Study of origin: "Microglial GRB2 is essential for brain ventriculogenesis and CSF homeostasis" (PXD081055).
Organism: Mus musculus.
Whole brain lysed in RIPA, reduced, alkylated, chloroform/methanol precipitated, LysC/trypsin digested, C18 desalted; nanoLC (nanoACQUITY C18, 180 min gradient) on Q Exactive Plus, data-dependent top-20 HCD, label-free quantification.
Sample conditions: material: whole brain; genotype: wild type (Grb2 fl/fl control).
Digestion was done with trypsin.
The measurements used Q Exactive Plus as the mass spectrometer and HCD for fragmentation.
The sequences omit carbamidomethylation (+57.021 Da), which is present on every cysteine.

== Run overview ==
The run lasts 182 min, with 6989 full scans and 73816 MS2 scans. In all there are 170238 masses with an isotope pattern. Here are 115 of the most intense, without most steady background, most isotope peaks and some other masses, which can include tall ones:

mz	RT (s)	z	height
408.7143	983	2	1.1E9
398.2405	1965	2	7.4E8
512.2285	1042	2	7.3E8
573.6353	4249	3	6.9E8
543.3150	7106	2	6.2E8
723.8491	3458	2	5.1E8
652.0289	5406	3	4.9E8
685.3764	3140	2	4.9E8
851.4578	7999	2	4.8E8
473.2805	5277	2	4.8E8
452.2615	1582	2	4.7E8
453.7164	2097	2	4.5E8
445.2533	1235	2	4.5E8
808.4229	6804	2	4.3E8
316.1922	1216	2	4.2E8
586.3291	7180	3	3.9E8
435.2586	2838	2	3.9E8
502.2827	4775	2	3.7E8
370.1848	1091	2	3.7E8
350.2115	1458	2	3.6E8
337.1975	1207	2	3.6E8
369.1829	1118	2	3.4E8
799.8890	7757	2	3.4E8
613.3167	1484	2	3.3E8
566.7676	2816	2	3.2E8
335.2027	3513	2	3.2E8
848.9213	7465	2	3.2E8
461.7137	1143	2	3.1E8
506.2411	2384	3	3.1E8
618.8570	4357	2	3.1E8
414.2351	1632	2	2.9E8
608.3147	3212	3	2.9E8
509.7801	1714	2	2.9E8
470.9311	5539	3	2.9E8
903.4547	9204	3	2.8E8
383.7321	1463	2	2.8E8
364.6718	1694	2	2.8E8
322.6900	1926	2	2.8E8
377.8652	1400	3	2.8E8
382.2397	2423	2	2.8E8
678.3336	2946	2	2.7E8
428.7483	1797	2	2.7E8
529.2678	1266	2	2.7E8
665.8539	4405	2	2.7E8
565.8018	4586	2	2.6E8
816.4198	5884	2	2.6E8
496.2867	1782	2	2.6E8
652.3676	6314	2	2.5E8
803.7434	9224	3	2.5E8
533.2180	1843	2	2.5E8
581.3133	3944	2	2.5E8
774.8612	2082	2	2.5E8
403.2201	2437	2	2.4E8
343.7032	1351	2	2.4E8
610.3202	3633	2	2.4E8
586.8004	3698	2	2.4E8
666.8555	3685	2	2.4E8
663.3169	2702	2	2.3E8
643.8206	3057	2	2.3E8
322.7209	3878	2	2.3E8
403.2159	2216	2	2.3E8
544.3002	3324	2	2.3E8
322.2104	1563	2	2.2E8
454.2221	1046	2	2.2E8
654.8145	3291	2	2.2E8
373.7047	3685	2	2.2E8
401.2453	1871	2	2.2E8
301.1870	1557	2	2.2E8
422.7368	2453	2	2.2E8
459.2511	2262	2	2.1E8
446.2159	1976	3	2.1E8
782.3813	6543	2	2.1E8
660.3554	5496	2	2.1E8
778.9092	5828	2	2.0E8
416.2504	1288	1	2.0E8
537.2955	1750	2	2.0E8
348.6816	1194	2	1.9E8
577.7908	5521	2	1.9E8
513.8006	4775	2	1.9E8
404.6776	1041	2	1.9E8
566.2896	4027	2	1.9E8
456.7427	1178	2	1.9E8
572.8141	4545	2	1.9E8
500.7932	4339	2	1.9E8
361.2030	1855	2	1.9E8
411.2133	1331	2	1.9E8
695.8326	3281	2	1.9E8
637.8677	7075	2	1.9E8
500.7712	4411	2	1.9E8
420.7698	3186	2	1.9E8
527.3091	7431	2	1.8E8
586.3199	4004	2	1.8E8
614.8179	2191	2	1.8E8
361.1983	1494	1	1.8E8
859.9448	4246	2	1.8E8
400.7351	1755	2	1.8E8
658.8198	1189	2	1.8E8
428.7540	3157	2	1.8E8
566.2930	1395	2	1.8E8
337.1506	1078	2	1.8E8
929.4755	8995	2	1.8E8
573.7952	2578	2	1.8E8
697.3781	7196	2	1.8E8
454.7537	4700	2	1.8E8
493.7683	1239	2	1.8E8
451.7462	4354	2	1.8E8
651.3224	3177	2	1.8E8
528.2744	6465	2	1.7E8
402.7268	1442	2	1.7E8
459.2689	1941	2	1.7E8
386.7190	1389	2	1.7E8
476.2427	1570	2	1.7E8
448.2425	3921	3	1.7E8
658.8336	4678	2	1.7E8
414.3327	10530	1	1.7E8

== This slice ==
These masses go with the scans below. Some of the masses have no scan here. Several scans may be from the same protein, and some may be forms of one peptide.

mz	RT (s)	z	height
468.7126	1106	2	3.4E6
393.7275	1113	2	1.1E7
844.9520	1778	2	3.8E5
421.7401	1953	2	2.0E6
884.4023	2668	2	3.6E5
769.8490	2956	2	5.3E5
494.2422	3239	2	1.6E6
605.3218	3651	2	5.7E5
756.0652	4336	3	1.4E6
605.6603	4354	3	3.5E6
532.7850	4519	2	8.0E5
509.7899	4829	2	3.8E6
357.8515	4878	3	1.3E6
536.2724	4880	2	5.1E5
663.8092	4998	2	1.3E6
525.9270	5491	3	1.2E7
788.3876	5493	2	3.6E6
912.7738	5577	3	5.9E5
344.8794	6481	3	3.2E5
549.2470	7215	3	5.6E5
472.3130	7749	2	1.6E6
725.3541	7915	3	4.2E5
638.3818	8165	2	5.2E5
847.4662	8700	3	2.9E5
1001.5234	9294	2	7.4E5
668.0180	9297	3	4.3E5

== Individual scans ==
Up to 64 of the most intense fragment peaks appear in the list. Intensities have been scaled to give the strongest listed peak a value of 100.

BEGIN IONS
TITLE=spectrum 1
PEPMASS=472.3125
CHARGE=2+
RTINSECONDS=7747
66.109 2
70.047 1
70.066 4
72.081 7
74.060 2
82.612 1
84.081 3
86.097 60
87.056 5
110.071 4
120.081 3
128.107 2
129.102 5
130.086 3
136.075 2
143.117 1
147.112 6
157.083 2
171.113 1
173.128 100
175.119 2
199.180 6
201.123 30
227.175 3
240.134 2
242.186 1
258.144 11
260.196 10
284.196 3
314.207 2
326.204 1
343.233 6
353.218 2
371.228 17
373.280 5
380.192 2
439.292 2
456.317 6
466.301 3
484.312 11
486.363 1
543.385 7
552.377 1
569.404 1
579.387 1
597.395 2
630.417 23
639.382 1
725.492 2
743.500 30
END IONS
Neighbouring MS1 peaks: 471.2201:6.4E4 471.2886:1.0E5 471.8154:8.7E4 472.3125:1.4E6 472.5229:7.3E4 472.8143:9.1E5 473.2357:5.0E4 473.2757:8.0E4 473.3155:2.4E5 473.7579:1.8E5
Candidate: SLLSGLLIK 98%
Source protein: RAC-gamma serine/threonine-protein kinase (Akt3, Q9WUA6)
Marked peaks: 173.128 a2, 86.097 imm L/I, 201.123 b2, 743.500 y7, 630.417 y6, 371.228 int LLSG, 258.144 int LSG, 260.196 y2, 543.385 y5, 147.112 y1, 199.180 int LL-CO, 373.280 y3, 129.102 y1-H2O, 227.175 int LL, 284.196 int GLL, 130.086 y1-NH3, 84.081 imm K-NH3, 240.134 int LSG-H2O, 725.492 y7-H2O, 314.207 b3, 486.363 y4, 143.117 int GL-CO, 242.186 y2-H2O, 171.113 int GL

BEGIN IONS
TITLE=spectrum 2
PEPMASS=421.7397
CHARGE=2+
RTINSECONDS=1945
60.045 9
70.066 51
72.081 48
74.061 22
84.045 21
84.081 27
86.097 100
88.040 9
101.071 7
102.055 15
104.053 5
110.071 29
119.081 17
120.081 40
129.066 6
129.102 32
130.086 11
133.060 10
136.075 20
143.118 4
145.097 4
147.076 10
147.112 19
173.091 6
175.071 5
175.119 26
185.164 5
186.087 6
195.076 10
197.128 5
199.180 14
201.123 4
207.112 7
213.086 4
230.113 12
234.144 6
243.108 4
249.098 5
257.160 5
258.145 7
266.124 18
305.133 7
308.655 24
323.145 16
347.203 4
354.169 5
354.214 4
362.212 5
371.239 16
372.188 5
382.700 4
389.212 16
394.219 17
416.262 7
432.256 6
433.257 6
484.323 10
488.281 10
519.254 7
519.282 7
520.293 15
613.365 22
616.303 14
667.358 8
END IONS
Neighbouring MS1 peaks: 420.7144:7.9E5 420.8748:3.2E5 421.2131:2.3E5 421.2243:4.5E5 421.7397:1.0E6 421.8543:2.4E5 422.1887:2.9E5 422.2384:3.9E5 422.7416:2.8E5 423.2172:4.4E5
Candidate: TQELPVR 90%
Source protein: Rho GTPase-activating protein 39 (Arhgap39, P59281)
Marked peaks: 86.097 imm L/I, 70.066 imm P, 72.081 imm V, 175.119 y1, 613.365 y5, 74.061 a1, 84.045 imm E-H2O, 371.239 y3, 102.055 imm E, 230.113 b2, 484.323 y4, 101.071 imm Q, 257.160 y2-NH3, 362.212 y6-H2O 2+, 213.086 b2-NH3, 354.214 y3-NH3

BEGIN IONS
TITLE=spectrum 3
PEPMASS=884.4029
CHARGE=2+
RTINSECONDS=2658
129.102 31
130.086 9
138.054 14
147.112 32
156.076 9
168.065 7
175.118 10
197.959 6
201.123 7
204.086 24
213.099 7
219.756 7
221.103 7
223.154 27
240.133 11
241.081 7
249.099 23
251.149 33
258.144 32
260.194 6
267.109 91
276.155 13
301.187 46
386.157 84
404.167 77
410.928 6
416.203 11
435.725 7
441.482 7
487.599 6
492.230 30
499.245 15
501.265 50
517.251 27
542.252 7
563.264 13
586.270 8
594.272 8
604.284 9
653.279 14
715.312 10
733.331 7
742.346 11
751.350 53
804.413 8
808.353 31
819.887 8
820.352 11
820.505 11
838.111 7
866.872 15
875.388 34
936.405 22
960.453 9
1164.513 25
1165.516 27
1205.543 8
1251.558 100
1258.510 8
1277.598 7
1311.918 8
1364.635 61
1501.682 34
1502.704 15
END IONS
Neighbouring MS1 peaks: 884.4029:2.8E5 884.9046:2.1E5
Candidate: EHHLSEVQNMASEEK 99%
Source protein: Isocitrate dehydrogenase [NAD] subunit, mitochondrial (Idh3b, Q91VA7)
Marked peaks: 1251.558 y11, 267.109 b2, 386.157 b3-H2O, 404.167 b3, 1364.635 y12, 751.350 y13 2+, 1501.682 y13, 875.388 precursor-H2O 2+, 251.149 int HL, 147.112 y1, 258.144 y2-H2O, 129.102 y1-H2O, 808.353 y7, 492.230 y4, 517.251 b4, 223.154 int HL-CO, 1165.516 y10 isotope, 1164.513 y10, 249.099 b2-H2O, 936.405 y8, 499.245 b4-H2O, 563.264 y5, 276.155 y2, 742.346 y13-H2O 2+, 715.312 b6-H2O, 130.086 y1-NH3, 604.284 b5, 960.453 b8, 594.272 b10-H2O 2+, 1205.543 b10, 819.887 y14 2+, 586.270 b5-H2O, 201.123 int LS, 733.331 b6

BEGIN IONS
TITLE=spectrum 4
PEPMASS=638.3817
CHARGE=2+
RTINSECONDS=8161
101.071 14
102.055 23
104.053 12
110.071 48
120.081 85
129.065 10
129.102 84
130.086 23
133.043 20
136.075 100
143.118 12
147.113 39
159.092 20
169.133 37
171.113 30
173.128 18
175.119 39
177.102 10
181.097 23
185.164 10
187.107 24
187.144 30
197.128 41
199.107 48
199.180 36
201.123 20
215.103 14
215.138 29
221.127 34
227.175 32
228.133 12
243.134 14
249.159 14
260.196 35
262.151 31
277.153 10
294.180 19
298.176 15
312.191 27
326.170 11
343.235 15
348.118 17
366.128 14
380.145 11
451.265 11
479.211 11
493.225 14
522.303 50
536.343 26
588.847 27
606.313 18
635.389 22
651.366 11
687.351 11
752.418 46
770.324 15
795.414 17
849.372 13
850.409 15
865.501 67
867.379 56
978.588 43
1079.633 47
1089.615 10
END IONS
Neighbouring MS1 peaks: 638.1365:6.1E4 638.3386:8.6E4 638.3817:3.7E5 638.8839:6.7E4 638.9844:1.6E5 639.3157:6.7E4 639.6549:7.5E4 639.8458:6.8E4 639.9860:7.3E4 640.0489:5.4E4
Candidate: VPTLLTDYILK 99%
Source protein: Fasciculation and elongation protein zeta-1 (Fez1, Q8K0X8)
Marked peaks: 136.075 imm Y, 129.102 y1-H2O, 865.501 y7, 1079.633 y9, 752.418 y6, 978.588 y8, 197.128 b2, 147.113 y1, 169.133 a2, 260.196 y2, 588.847 y10 2+, 312.191 int PTL, 536.343 y4, 130.086 y1-NH3, 294.180 int PTL-H2O, 298.176 b3, 493.225 int LTDY, 380.145 int TDY, 651.366 y5

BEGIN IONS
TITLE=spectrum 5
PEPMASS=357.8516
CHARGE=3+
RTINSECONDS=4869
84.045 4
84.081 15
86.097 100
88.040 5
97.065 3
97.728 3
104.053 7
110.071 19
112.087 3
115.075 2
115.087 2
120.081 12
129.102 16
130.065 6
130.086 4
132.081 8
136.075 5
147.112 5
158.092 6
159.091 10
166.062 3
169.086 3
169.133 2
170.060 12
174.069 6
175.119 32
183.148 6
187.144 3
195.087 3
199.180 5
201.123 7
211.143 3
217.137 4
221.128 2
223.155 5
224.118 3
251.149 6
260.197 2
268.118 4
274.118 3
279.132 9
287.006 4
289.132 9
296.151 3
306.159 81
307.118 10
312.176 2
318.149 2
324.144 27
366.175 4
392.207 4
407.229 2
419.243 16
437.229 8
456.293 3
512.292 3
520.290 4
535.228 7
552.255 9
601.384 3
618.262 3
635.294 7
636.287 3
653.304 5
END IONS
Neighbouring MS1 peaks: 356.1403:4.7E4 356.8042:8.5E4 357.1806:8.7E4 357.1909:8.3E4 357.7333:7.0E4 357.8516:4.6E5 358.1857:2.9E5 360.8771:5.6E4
Candidate: WHIDTIMR 99%
Source protein: AP-1 complex subunit gamma-1 (Ap1g1, P22892)
Marked peaks: 86.097 imm L/I, 306.159 y2, 175.119 y1, 324.144 b2, 110.071 imm H, 419.243 y3, 159.091 imm W, 289.132 y2-NH3, 552.255 b4, 437.229 b3, 635.294 b5-H2O, 104.053 imm M, 158.092 y1-NH3, 251.149 int HI, 88.040 imm D, 223.155 int HI-CO, 653.304 b5, 366.175 int HID, 520.290 y4, 296.151 a2, 112.087 imm R-NH3, 318.149 b5-H2O 2+

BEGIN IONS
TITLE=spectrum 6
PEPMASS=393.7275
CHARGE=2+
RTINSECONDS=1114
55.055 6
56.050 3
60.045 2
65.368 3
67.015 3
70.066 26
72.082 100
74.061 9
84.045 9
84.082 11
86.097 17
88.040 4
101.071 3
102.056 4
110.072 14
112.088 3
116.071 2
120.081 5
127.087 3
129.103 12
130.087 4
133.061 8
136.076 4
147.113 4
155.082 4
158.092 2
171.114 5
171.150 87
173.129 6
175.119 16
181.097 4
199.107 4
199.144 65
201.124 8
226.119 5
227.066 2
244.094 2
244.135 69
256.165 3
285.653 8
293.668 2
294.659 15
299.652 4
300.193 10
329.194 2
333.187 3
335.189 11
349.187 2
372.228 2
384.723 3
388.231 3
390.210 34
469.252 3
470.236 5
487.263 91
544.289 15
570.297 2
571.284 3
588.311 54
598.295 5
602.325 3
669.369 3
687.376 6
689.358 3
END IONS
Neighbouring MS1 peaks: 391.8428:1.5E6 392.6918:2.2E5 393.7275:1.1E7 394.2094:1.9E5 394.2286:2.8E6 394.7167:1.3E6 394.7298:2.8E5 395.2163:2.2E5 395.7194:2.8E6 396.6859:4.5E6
Candidate: VVTPGASR 99%
Source protein: SRC kinase signaling inhibitor 1 (Srcin1, Q9QWI6)
Marked peaks: 72.082 imm V, 487.263 y5, 171.150 a2, 244.135 y5 2+, 199.144 b2, 588.311 y6, 390.210 y4, 70.066 imm P, 175.119 y1, 294.659 y6 2+, 335.189 y7-H2O 2+, 300.193 b3, 74.061 imm T, 201.124 int VT, 285.653 y6-H2O 2+, 173.129 int VT-CO, 687.376 y7, 171.114 int TP-CO, 470.236 y5-NH3, 226.119 int PGA, 199.107 int TP, 155.082 int PG, 181.097 int TP-H2O, 127.087 int PG-CO, 384.723 precursor-H2O 2+, 333.187 y3, 469.252 y5-H2O, 669.369 y7-H2O, 112.088 imm R-NH3, 571.284 y6-NH3, 570.297 y6-H2O, 60.045 imm S, 158.092 y1-NH3

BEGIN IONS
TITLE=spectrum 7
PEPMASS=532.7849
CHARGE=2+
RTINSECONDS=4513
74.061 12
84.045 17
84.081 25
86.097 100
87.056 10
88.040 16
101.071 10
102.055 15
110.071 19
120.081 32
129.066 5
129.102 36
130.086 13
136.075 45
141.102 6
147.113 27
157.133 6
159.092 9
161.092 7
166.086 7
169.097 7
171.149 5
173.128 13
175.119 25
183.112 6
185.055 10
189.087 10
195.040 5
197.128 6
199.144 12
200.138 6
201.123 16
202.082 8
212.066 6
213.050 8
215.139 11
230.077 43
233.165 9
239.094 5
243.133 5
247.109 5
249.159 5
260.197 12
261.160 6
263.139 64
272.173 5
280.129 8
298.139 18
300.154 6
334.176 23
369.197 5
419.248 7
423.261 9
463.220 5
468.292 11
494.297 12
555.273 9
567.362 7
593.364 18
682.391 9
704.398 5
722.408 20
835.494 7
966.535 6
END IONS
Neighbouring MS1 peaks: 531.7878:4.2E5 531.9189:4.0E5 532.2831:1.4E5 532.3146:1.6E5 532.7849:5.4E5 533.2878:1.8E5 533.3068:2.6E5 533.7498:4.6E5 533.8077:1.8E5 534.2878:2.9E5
Candidate: DNIEVAYLK 99%
Source protein: Insulin-degrading enzyme (Ide, Q9JHR7)
Marked peaks: 86.097 imm L/I, 136.075 imm Y, 230.077 b2, 129.102 y1-H2O, 147.113 y1, 84.081 imm K-NH3, 334.176 int VAY, 722.408 y6, 593.364 y5, 84.045 imm E-H2O, 88.040 a1, 102.055 imm E, 130.086 y1-NH3, 260.197 y2, 494.297 y4, 87.056 imm N, 423.261 y3, 202.082 a2, 213.050 b2-NH3, 835.494 y7, 212.066 b2-H2O, 300.154 int EVA, 704.398 y6-H2O, 463.220 int EVAY
Likely co-fragmented peptide: VGGGIDVPVPR (2+), giving 175.119 y1, 272.173 y2, 468.292 y4, 567.362 y5, 682.391 y6, 966.535 y10

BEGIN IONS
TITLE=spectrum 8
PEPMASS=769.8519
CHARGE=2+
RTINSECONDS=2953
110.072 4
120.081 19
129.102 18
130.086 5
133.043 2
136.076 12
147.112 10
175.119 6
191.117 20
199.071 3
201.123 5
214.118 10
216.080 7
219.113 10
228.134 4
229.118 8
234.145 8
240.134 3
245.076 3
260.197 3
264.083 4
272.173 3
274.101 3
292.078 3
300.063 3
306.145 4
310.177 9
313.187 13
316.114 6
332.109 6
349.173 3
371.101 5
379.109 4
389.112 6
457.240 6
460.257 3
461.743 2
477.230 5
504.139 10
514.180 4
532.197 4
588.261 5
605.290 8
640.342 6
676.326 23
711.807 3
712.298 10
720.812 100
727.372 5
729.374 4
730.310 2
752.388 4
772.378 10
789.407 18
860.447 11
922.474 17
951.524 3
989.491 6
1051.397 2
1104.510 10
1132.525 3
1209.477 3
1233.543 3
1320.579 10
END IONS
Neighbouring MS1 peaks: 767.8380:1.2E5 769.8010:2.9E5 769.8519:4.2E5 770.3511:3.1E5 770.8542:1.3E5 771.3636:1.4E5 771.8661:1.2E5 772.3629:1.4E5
Candidate: AFSEDEALAQQDSK 99%
Source protein: Rho GTPase-activating protein 39 (Arhgap39, P59281)
Marked peaks: 676.326 y6, 191.117 a2, 120.081 imm F, 789.407 y7, 129.102 y1-H2O, 313.187 int LAQ, 860.447 y8, 772.378 y7-NH3, 147.112 y1, 219.113 b2, 1104.510 y10, 1320.579 y12, 234.145 y2, 605.290 y5, 989.491 y9, 316.114 int DEA, 332.109 int SED, 130.086 y1-NH3, 477.230 y4, 588.261 y5-NH3, 306.145 b3, 532.197 b5-H2O, 349.173 y3

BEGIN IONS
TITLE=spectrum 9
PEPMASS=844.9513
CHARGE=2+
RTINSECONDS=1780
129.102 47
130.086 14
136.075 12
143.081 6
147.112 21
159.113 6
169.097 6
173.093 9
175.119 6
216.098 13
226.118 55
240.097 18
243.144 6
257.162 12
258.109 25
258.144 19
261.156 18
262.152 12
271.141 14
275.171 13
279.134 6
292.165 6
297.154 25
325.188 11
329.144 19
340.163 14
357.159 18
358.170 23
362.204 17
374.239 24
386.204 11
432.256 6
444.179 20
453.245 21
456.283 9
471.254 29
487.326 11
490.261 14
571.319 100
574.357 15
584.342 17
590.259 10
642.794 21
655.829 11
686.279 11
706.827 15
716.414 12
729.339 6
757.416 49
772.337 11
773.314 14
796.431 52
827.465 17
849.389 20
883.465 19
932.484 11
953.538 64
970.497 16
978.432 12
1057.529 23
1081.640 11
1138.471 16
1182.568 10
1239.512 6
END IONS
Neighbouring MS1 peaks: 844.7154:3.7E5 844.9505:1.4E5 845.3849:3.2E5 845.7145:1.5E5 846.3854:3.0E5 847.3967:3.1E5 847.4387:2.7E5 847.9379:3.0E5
Candidate: ATGQSYKPVPAVQSQK 99%
Source protein: Calcium-dependent secretion activator 2 (Cadps2, Q8BYR5)
Marked peaks: 571.319 y5-H2O, 953.538 y9, 757.416 y7, 129.102 y1-H2O, 358.170 b4, 147.112 y1, 258.144 y2-NH3, 362.204 y3, 340.163 b4-H2O, 130.086 y1-NH3, 490.261 y4, 275.171 y2, 257.162 y2-H2O, 136.075 imm Y, 386.204 int AVQS, 932.484 b9, 1081.640 y10, 655.829 b13-NH3 2+, 590.259 b6-H2O, 173.093 b2

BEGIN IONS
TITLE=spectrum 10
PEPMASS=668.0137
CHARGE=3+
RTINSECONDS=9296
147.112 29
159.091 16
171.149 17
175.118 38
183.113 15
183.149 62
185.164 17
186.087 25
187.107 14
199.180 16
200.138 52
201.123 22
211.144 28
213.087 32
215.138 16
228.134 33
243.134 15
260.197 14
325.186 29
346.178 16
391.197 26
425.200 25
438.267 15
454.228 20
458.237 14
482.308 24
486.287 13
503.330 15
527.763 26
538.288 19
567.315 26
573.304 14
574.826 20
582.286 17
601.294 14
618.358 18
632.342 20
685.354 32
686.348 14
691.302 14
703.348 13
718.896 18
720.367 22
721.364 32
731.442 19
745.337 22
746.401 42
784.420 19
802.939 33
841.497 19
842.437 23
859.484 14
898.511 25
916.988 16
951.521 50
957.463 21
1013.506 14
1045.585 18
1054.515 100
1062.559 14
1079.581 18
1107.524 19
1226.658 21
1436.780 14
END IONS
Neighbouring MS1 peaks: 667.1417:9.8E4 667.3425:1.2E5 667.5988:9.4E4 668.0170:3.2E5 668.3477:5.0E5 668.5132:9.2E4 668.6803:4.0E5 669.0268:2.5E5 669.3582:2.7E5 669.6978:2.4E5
Candidate: NLYVTFPIPDLQQYYK 90%
Source protein: Insulin-degrading enzyme (Ide, Q9JHR7)
Marked peaks: 1054.515 y8, 200.138 a2, 228.134 b2, 147.112 y1, 527.763 y8 2+, 391.197 b3, 842.437 y6, 720.367 b6-H2O, 957.463 y7, 454.228 int PDLQ, 582.286 int PDLQQ, 346.178 int TFP, 573.304 b5-H2O, 601.294 y4

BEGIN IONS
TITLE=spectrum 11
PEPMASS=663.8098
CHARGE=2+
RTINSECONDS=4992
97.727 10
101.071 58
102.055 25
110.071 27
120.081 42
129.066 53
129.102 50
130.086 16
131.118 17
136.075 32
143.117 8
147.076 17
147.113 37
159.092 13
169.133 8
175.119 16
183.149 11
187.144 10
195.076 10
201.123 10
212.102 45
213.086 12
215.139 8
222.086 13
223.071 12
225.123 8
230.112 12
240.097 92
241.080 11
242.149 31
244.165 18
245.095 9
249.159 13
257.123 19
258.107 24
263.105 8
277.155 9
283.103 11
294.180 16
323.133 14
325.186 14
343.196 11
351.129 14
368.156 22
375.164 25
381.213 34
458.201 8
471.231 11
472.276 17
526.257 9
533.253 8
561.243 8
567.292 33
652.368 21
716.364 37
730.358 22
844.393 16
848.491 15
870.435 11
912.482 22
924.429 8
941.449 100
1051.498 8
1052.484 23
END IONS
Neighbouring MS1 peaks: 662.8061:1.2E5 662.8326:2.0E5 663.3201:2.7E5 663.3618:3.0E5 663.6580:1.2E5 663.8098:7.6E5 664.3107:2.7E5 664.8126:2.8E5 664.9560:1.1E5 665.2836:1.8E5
Candidate: EQQPNYWSFK 99%
Source protein: a variant or close relative of SRC kinase signaling inhibitor 1 (Srcin1, Q9QWI6)
Marked peaks: 941.449 y7, 240.097 b2-H2O, 101.071 imm Q, 129.102 y1-H2O, 212.102 int PN, 120.081 imm F, 147.113 y1, 381.213 y3, 567.292 y4, 136.075 imm Y, 375.164 int PNY, 102.055 a1, 258.107 b2, 1052.484 y8-NH3, 368.156 b3-H2O, 730.358 y5, 257.123 int QQ, 294.180 y2, 130.086 y1-NH3, 844.393 y6, 159.092 imm W, 230.112 a2, 471.231 y7 2+, 241.080 b2-NH3, 526.257 y8-H2O 2+, 277.155 y2-NH3, 1051.498 y8-H2O, 924.429 y7-NH3, 561.243 int PNYW

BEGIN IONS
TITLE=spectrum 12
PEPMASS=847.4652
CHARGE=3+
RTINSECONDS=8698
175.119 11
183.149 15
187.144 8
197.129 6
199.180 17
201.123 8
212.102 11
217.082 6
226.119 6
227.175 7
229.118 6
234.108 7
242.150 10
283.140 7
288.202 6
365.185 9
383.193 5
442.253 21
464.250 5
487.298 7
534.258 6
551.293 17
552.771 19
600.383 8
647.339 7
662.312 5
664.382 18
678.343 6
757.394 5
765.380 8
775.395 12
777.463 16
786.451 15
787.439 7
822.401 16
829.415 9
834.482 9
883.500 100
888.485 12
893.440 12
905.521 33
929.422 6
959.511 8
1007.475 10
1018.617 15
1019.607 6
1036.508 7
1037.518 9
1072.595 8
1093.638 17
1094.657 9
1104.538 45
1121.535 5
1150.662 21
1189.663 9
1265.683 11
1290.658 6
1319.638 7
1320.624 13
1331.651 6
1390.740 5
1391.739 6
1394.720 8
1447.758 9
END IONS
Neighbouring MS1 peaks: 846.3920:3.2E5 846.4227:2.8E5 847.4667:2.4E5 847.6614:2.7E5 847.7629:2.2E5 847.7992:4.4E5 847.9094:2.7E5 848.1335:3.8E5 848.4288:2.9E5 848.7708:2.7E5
Candidate: AATHGLILGALQEDGPLPGELAQLR 99%
Source protein: RUS family member 1 (Rusf1, A0A0R4J0B5)
Marked peaks: 883.500 y8, 905.521 b10, 1150.662 y11, 442.253 y8 2+, 664.382 b7, 1093.638 y10, 199.180 int LI-CO, 551.293 b6, 777.463 b8, 786.451 y7, 1018.617 b11, 175.119 y1, 1265.683 y12, 242.150 int LQ, 834.482 b9, 1447.758 b15, 600.383 y5, 1394.720 y13, 227.175 int LI, 487.298 y4, 226.119 b3-H2O, 288.202 y2, 1391.739 b14 isotope, 383.193 int DGPL, 1390.740 b14

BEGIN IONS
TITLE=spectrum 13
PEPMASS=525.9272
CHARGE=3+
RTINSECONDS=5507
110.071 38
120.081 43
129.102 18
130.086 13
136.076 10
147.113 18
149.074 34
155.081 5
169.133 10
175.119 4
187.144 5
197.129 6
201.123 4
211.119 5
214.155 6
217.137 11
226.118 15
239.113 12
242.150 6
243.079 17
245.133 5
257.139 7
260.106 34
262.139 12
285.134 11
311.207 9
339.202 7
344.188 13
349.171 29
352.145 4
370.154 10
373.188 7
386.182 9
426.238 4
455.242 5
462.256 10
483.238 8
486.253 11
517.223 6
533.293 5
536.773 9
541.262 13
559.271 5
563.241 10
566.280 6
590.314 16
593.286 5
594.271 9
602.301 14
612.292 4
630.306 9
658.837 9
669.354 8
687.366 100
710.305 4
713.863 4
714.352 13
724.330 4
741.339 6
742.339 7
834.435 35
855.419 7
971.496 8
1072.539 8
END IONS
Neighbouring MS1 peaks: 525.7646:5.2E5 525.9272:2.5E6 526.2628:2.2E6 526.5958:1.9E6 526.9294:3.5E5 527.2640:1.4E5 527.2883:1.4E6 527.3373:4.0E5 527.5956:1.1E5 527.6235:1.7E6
Candidate: MQIMTHFPGAISDK 99%
Source protein: D-beta-hydroxybutyrate dehydrogenase, mitochondrial (Bdh1, Q80XN0)
Marked peaks: 687.366 y7, 120.081 imm F, 110.071 imm H, 834.435 y8, 260.106 b2, 349.171 y3, 129.102 y1-H2O, 147.113 y1, 243.079 b2-NH3, 590.314 y6, 226.118 int PGA, 714.352 y13-NH3 2+, 541.262 int PGAISD, 344.188 y7 2+, 130.086 y1-NH3, 262.139 y2, 239.113 int TH, 285.134 int HF, 217.137 int IM-CO, 486.253 y9 2+, 462.256 y4, 370.154 int MTH, 386.182 int THF, 536.773 y10 2+, 658.837 y12 2+, 971.496 y9, 1072.539 y10, 669.354 y7-H2O, 483.238 int IMTH, 257.139 int HF-CO, 373.188 b3, 339.202 int PGAI, 742.339 b6, 517.223 int MTHF, 214.155 int QI-CO, 242.150 int QI, 533.293 y5, 245.133 int IM, 211.119 int TH-CO, 155.081 int PG, 593.286 y11-H2O 2+, 724.330 b6-H2O, 201.123 int IS, 713.863 y13-H2O 2+, 352.145 int MTH-H2O

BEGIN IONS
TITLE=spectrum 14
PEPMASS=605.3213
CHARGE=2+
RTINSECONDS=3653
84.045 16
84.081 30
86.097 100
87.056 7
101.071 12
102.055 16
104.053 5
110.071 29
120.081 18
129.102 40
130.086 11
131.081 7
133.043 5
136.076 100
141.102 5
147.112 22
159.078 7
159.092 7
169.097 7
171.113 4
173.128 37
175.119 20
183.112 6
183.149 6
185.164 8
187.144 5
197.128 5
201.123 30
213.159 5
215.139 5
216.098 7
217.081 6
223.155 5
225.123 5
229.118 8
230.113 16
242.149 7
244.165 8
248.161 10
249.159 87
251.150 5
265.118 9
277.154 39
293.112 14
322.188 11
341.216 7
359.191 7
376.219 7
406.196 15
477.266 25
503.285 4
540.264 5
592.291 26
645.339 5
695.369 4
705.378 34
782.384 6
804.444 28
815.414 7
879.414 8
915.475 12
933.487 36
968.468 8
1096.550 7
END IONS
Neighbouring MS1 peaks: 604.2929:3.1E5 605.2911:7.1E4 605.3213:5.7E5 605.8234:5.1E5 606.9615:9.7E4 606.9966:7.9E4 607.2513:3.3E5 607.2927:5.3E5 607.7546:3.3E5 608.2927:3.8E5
Candidate: LYEVIDTQTK 99%
Source protein: SNF-related serine/threonine-protein kinase (Snrk, Q8VDU5)
Marked peaks: 136.076 imm Y, 86.097 imm L/I, 249.159 a2, 129.102 y1-H2O, 277.154 b2, 933.487 y8, 705.378 y6, 84.081 imm K-NH3, 201.123 int EV-CO, 804.444 y7, 592.291 y5, 477.266 y4, 147.112 y1, 230.113 int TQ, 84.045 imm E-H2O, 102.055 imm E, 406.196 b3, 293.112 int YE, 915.475 y8-H2O, 101.071 imm Q, 130.086 y1-NH3, 248.161 y2, 265.118 int YE-CO, 229.118 int EV, 185.164 int VI-CO, 1096.550 y9, 376.219 y3, 359.191 y3-NH3, 217.081 int DT, 213.159 int VI, 540.264 y9-NH3 2+

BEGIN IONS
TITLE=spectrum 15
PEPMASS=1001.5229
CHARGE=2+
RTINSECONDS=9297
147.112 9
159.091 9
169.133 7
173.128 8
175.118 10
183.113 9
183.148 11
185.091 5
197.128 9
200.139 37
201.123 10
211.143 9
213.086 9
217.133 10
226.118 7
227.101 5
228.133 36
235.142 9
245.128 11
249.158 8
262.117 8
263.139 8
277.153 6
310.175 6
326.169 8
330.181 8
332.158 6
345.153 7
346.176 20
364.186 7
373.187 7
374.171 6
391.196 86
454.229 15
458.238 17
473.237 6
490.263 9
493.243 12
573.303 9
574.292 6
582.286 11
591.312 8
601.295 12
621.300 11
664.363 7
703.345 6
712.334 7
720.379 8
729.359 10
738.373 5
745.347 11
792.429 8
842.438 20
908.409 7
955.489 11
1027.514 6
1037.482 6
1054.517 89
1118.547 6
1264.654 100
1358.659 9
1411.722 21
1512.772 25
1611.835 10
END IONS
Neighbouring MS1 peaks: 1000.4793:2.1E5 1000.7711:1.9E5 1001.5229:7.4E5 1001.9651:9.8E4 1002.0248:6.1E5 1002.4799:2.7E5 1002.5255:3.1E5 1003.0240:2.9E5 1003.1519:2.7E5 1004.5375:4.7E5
The same neutral mass as scan 10, in a different charge state and at about the same time. Recurring here: that scan's b2, b3, y1, y4, y6 and y8.
Candidate: NLYVTFPIPDLQQYYK 99%
Source protein: Insulin-degrading enzyme (Ide, Q9JHR7)
Marked peaks: 1264.654 y10, 1054.517 y8, 391.196 b3, 200.139 a2, 228.133 b2, 1512.772 y12, 1411.722 y11, 842.438 y6, 346.176 int TFP, 454.229 int PDLQ, 601.295 y4, 582.286 int PDLQQ, 245.128 int FP, 745.347 int PDLQQY, 183.148 int PI-CO, 201.123 int VT, 1611.835 y13, 729.359 y5, 217.133 int FP-CO, 211.143 int PI, 490.263 b4, 213.086 int PD, 573.303 b5-H2O, 147.112 y1, 235.142 int YV-CO, 183.113 int VT-H2O, 173.128 int VT-CO, 591.312 b5, 249.158 int LY-CO, 263.139 int YV, 326.169 int IPD, 373.187 b3-H2O, 364.186 int YVT, 664.363 int PIPDLQ, 712.334 y5-NH3, 310.175 y2, 277.153 int LY, 1037.482 y8-NH3, 473.237 y3, 374.171 b3-NH3, 185.091 int PD-CO, 738.373 b6

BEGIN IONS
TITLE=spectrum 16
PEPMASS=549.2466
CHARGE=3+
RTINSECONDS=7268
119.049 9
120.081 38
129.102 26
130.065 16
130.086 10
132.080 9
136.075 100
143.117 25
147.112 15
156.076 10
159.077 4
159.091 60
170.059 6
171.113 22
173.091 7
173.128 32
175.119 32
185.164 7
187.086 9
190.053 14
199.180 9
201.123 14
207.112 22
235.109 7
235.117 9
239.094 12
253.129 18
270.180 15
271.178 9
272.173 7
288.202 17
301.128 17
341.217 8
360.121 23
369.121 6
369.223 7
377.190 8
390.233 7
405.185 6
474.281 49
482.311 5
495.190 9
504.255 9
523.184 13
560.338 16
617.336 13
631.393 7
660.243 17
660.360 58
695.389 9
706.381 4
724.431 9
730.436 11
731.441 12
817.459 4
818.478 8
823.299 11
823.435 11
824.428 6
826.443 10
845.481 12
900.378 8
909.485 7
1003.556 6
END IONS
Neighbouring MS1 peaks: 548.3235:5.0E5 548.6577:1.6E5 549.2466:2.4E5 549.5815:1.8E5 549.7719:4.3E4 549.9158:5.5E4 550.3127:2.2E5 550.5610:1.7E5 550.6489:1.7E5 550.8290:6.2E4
Candidate: YHPM[Oxidation]DYYWWLR 99%
Source protein: D-beta-hydroxybutyrate dehydrogenase, mitochondrial (Bdh1, Q80XN0)
Marked peaks: 136.075 imm Y, 159.091 imm W, 660.360 y4, 474.281 y3, 175.119 y1, 360.121 int PM[Oxidation]D, 301.128 b2, 660.243 b5, 288.202 y2, 523.184 int PM[Oxidation]DY, 823.299 b6, 271.178 y2-NH3

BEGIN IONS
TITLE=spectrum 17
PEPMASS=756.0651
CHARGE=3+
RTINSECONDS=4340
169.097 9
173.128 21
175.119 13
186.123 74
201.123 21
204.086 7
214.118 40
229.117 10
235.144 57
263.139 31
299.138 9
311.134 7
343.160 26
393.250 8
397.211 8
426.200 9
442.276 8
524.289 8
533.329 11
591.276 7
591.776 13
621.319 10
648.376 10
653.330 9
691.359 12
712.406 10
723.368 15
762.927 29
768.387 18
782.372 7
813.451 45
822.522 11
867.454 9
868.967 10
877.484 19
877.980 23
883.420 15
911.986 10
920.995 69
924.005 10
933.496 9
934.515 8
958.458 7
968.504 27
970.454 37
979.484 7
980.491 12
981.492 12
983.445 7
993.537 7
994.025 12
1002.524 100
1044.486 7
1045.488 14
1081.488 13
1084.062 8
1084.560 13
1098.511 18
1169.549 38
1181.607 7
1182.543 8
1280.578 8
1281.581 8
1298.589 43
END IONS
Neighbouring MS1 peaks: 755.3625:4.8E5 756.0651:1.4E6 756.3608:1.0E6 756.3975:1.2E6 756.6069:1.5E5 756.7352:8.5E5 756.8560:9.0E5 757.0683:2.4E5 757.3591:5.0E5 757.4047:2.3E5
Candidate: VYYSQTTQTESRPLVAPGIR 99%
Source protein: ATP-sensitive inward rectifier potassium channel 10 (Kcnj10, Q9JM63)
Marked peaks: 1002.524 y18 2+, 920.995 y17 2+, 235.144 a2, 813.451 y15 2+, 263.139 b2, 762.927 y14 2+, 877.980 y16 2+ isotope, 877.484 y16 2+, 1084.560 y19 2+ isotope, 175.119 y1, 981.492 b18-NH3 2+, 994.025 y18-NH3 2+, 533.329 y10 2+, 822.522 y8, 911.986 y17-H2O 2+, 648.376 y12 2+, 712.406 y13 2+, 868.967 y16-NH3 2+, 169.097 int AP, 426.200 b3, 1084.062 y19 2+, 442.276 y4
Likely co-fragmented peptide: NVEAQSTEEMFVK (2+), giving 214.118 b2, 343.160 b3, 393.250 y3, 524.289 y4, 653.330 y5, 782.372 y6, 883.420 y7, 970.454 y8, 1098.511 y9, 1169.549 y10, 1298.589 y11

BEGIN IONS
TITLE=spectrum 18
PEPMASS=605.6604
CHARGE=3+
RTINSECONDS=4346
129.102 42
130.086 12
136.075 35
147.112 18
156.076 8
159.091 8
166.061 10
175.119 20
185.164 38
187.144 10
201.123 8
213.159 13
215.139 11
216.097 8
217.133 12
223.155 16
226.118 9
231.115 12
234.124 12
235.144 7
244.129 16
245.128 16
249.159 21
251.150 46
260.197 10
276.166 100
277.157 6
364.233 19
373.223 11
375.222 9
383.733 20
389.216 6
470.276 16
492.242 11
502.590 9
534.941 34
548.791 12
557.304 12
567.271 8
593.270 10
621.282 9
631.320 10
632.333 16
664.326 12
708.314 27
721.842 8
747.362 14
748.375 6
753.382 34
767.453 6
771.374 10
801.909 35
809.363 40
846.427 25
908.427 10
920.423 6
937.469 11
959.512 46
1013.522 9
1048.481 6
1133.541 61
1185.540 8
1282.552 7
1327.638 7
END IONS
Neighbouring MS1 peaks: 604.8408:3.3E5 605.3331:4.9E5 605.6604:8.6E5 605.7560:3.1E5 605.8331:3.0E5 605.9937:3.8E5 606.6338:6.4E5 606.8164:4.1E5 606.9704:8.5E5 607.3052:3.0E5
Candidate: LVPPFKPQVTSETDTR 99%
Source protein: RAC-gamma serine/threonine-protein kinase (Akt3, Q9WUA6)
Marked peaks: 276.166 y2, 1133.541 y10, 809.363 y7, 185.164 a2, 801.909 y14 2+, 534.941 y14 3+, 753.382 y13 2+, 708.314 y6, 175.119 y1, 470.276 int PPFK, 213.159 b2, 373.223 int PFK, 492.242 y4, 631.320 y11 2+, 908.427 y8, 621.282 y5, 502.590 y13 3+, 567.271 y10 2+

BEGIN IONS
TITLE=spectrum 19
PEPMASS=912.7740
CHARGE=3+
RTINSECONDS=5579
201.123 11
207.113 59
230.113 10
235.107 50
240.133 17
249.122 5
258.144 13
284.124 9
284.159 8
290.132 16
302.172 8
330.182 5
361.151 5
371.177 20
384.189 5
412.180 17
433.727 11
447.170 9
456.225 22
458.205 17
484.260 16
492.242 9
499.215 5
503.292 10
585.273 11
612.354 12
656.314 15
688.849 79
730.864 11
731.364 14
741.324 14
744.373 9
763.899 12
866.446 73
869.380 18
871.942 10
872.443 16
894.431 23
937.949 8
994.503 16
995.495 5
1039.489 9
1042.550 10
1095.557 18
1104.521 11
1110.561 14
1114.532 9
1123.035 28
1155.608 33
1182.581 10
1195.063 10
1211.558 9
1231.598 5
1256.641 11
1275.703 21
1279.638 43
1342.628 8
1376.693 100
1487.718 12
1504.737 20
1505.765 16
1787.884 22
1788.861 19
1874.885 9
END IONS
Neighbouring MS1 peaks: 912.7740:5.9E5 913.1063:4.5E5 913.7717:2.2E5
Candidate: SFLGSPAAMSPADQPPSTQPLAEGSHR 99%
Source protein: Calmodulin-regulated spectrin-associated protein 1 (Camsap1, A2AHC3)
Marked peaks: 1376.693 y13, 688.849 y13 2+, 866.446 y8, 207.113 a2, 235.107 b2, 1279.638 y12, 1123.035 y22 2+, 894.431 y17 2+, 456.225 y4, 1787.884 y17, 1504.737 y14, 1095.557 y10, 412.180 int PADQ, 240.133 int PAA, 458.205 int PAAMS, 994.503 y9, 656.314 y6, 731.364 b8, 258.144 int LGS, 1487.718 y14-NH3, 433.727 y8 2+, 585.273 y5, 230.113 int TQ, 1195.063 y24 2+, 1182.581 y11, 1874.885 y18, 1114.532 y22-NH3 2+, 744.373 y14-NH3 2+, 284.124 int PAD, 492.242 b5, 937.949 y18 2+, 1342.628 b14-H2O, 361.151 int AAMS, 330.182 b3-H2O

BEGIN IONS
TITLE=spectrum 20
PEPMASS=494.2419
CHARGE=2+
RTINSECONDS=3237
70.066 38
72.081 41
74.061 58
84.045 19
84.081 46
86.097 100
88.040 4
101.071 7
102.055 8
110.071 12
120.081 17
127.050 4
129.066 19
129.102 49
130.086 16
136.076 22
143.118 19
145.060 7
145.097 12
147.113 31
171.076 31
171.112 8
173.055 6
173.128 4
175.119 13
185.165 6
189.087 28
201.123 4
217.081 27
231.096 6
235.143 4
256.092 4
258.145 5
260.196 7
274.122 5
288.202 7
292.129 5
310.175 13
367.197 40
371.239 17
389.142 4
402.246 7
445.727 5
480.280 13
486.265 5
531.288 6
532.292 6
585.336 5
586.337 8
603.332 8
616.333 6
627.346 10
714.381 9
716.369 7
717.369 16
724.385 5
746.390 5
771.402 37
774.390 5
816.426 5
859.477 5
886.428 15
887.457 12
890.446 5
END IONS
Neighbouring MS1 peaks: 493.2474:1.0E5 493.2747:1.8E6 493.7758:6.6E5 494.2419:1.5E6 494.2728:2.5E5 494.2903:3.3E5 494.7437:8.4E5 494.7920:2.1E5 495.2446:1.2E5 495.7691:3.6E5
Candidate: TDGSFIGYK 99%
Source protein: RAC-gamma serine/threonine-protein kinase (Akt3, Q9WUA6)
Marked peaks: 86.097 imm L/I, 74.061 a1, 129.102 y1-H2O, 84.081 imm K-NH3, 367.197 y3, 771.402 y7, 147.113 y1, 189.087 a2, 217.081 b2, 136.076 imm Y, 143.118 int IG-CO, 120.081 imm F, 130.086 y1-NH3, 886.428 y8, 480.280 y4, 310.175 y2, 627.346 y5, 714.381 y6, 171.112 int IG, 145.060 int GS, 173.055 int DG, 292.129 int GSF, 88.040 imm D, 127.050 int GS-H2O, 256.092 b3-H2O

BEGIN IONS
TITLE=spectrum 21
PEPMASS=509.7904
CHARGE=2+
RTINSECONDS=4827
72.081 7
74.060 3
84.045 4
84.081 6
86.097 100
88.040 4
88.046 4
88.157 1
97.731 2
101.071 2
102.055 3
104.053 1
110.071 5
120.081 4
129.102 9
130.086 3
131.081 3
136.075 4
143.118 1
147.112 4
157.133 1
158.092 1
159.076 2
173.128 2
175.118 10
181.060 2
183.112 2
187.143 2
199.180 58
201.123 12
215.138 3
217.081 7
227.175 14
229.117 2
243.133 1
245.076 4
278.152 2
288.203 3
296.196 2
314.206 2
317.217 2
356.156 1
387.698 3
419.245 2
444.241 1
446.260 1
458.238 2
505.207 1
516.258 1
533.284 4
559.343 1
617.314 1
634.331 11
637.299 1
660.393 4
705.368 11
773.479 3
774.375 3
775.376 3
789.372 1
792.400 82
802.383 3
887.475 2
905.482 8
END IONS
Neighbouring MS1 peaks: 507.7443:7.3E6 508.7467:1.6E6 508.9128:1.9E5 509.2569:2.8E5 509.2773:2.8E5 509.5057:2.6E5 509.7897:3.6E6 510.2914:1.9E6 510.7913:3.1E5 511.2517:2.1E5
Candidate: LLSATNMLR 99%
Source protein: Isocitrate dehydrogenase [NAD] subunit, mitochondrial (Idh3b, Q91VA7)
Marked peaks: 86.097 imm L/I, 792.400 y7, 199.180 a2, 227.175 b2, 201.123 int LS, 634.331 y5, 705.368 y6, 175.118 y1, 905.482 y8, 533.284 y4, 288.203 y2, 387.698 y7-H2O 2+, 74.060 imm T, 775.376 y7-NH3, 131.081 int SA-CO, 296.196 b3-H2O, 887.475 y8-H2O, 183.112 int LS-H2O, 314.206 b3, 419.245 y3, 159.076 int SA, 173.128 int LS-CO, 104.053 imm M, 444.241 y8-H2O 2+, 158.092 y1-NH3, 516.258 y4-NH3

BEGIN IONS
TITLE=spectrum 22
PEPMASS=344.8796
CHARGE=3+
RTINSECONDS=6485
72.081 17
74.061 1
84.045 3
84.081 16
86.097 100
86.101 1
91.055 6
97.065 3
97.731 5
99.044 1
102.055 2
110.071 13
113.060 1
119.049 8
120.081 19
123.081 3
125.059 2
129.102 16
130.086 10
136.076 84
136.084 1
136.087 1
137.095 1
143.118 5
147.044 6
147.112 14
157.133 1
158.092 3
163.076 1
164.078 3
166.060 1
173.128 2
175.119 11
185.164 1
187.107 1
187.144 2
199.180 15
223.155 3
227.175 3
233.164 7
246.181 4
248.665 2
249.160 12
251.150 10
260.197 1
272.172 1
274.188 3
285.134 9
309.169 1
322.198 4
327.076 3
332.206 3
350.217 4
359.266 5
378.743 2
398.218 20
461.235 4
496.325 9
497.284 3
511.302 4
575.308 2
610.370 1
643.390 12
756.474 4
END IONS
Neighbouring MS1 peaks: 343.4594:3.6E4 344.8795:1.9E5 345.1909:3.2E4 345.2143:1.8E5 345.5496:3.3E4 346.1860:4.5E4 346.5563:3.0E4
Candidate: YLLFHLVK 99%
Source protein: NADH dehydrogenase [ubiquinone] 1 alpha subcomplex subunit 9, mitochondrial (Ndufa9, Q9DC69)
Marked peaks: 86.097 imm L/I, 136.076 imm Y, 398.218 int LFH, 120.081 imm F, 72.081 imm V, 84.081 imm K-NH3, 129.102 y1-H2O, 199.180 int LL-CO, 147.112 y1, 110.071 imm H, 249.160 a2, 643.390 y5, 251.150 int HL, 130.086 y1-NH3, 496.325 y4, 285.134 int FH, 359.266 y3, 756.474 y6, 350.217 int HLV, 511.302 int LLFH, 322.198 y5 2+, 246.181 y2, 223.155 int HL-CO, 497.284 int FHLV, 227.175 int LL, 378.743 y6 2+, 248.665 y4 2+, 74.061 y1 2+

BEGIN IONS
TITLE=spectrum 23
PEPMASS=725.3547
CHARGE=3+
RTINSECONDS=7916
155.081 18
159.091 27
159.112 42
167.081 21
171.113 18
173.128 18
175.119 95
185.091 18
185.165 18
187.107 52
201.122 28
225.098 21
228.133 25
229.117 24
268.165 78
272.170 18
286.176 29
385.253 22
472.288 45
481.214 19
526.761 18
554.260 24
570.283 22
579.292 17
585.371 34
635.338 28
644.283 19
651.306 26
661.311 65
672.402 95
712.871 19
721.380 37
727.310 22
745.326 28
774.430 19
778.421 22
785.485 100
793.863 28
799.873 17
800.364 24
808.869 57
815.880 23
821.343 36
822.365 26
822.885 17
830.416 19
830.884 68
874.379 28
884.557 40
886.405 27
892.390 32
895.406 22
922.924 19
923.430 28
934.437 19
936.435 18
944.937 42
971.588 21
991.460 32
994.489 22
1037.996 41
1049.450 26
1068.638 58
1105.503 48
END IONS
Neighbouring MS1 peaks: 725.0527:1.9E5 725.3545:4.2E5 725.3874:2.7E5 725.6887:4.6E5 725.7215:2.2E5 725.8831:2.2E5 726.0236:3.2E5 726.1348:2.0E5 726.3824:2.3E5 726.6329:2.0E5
Candidate: VSVVEPGNFIAATSLYSPER + a potassium ion in place of a proton (+37.956 Da) (site open) 30%
Source protein: D-beta-hydroxybutyrate dehydrogenase, mitochondrial (Bdh1, Q80XN0), if the peptide is right
Marked peaks: 175.119 y1, 268.165 b3-H2O, 187.107 b2, 159.112 a2, 944.937 y17 2+, 1037.996 y19 2+, 286.176 b3, 886.405 y16-H2O 2+, 651.306 y5, 994.489 y18 2+, 895.406 y16 2+, 936.435 y17-NH3 2+

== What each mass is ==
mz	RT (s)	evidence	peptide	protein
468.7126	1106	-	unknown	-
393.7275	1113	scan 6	VVTPGASR	Srcin1
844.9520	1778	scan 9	ATGQSYKPVPAVQSQK	Cadps2
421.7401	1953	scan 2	TQELPVR	Arhgap39
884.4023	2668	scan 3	EHHLSEVQNMASEEK	Idh3b
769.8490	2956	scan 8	AFSEDEALAQQDSK	Arhgap39
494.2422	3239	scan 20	TDGSFIGYK	Akt3
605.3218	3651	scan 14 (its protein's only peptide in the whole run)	LYEVIDTQTK	Snrk (rests on one peptide)
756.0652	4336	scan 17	VYYSQTTQTESRPLVAPGIR	Kcnj10
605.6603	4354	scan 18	LVPPFKPQVTSETDTR	Akt3
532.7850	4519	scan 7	DNIEVAYLK	Ide
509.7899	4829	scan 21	LLSATNMLR	Idh3b
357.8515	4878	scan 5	WHIDTIMR	Ap1g1
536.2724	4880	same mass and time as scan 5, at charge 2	WHIDTIMR	Ap1g1
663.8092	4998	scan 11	EQQPNYWSFK	a variant or close relative of Srcin1
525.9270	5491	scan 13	MQIMTHFPGAISDK	Bdh1
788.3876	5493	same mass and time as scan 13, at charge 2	MQIMTHFPGAISDK	Bdh1
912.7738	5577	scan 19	SFLGSPAAMSPADQPPSTQPLAEGSHR	Camsap1
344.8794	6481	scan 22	YLLFHLVK	Ndufa9
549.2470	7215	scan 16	YHPM[Oxidation]DYYWWLR	Bdh1
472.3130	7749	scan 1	SLLSGLLIK	Akt3
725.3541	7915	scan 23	VSVVEPGNFIAATSLYSPER with a potassium ion in place of a proton (+37.956 Da) (unlocalised) (only a guess)	Bdh1, if the peptide is right
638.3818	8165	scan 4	VPTLLTDYILK	Fez1
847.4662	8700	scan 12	AATHGLILGALQEDGPLPGELAQLR	Rusf1
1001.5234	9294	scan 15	NLYVTFPIPDLQQYYK	Ide
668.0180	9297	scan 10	NLYVTFPIPDLQQYYK	Ide

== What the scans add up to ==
- Scans 1, 18 and 20: 3 peptides of RAC-gamma serine/threonine-protein kinase (Akt3, Q9WUA6). These scans cover residues 31-39, 375-383 and 418-433 of its 479 residues.
- Scans 2 and 8: 2 peptides of Rho GTPase-activating protein 39 (Arhgap39, P59281). These scans cover residues 145-151 and 595-608 of its 1107 residues.
- Scans 3 and 21: 2 peptides of Isocitrate dehydrogenase [NAD] subunit, mitochondrial (Idh3b, Q91VA7). These scans cover residues 81-95 and 325-333 of its 384 residues.
- Scans 6 and 11: 2 peptides of SRC kinase signaling inhibitor 1 (Srcin1, Q9QWI6) or of its close relatives.
- Scans 7, 10 and 15: 2 peptides of Insulin-degrading enzyme (Ide, Q9JHR7). These scans cover residues 312-327 and 921-929 of its 1019 residues.
- Scans 13 and 16: 2 peptides of D-beta-hydroxybutyrate dehydrogenase, mitochondrial (Bdh1, Q80XN0). These scans cover residues 315-339 of its 343 residues. Scan 23 may belong here too.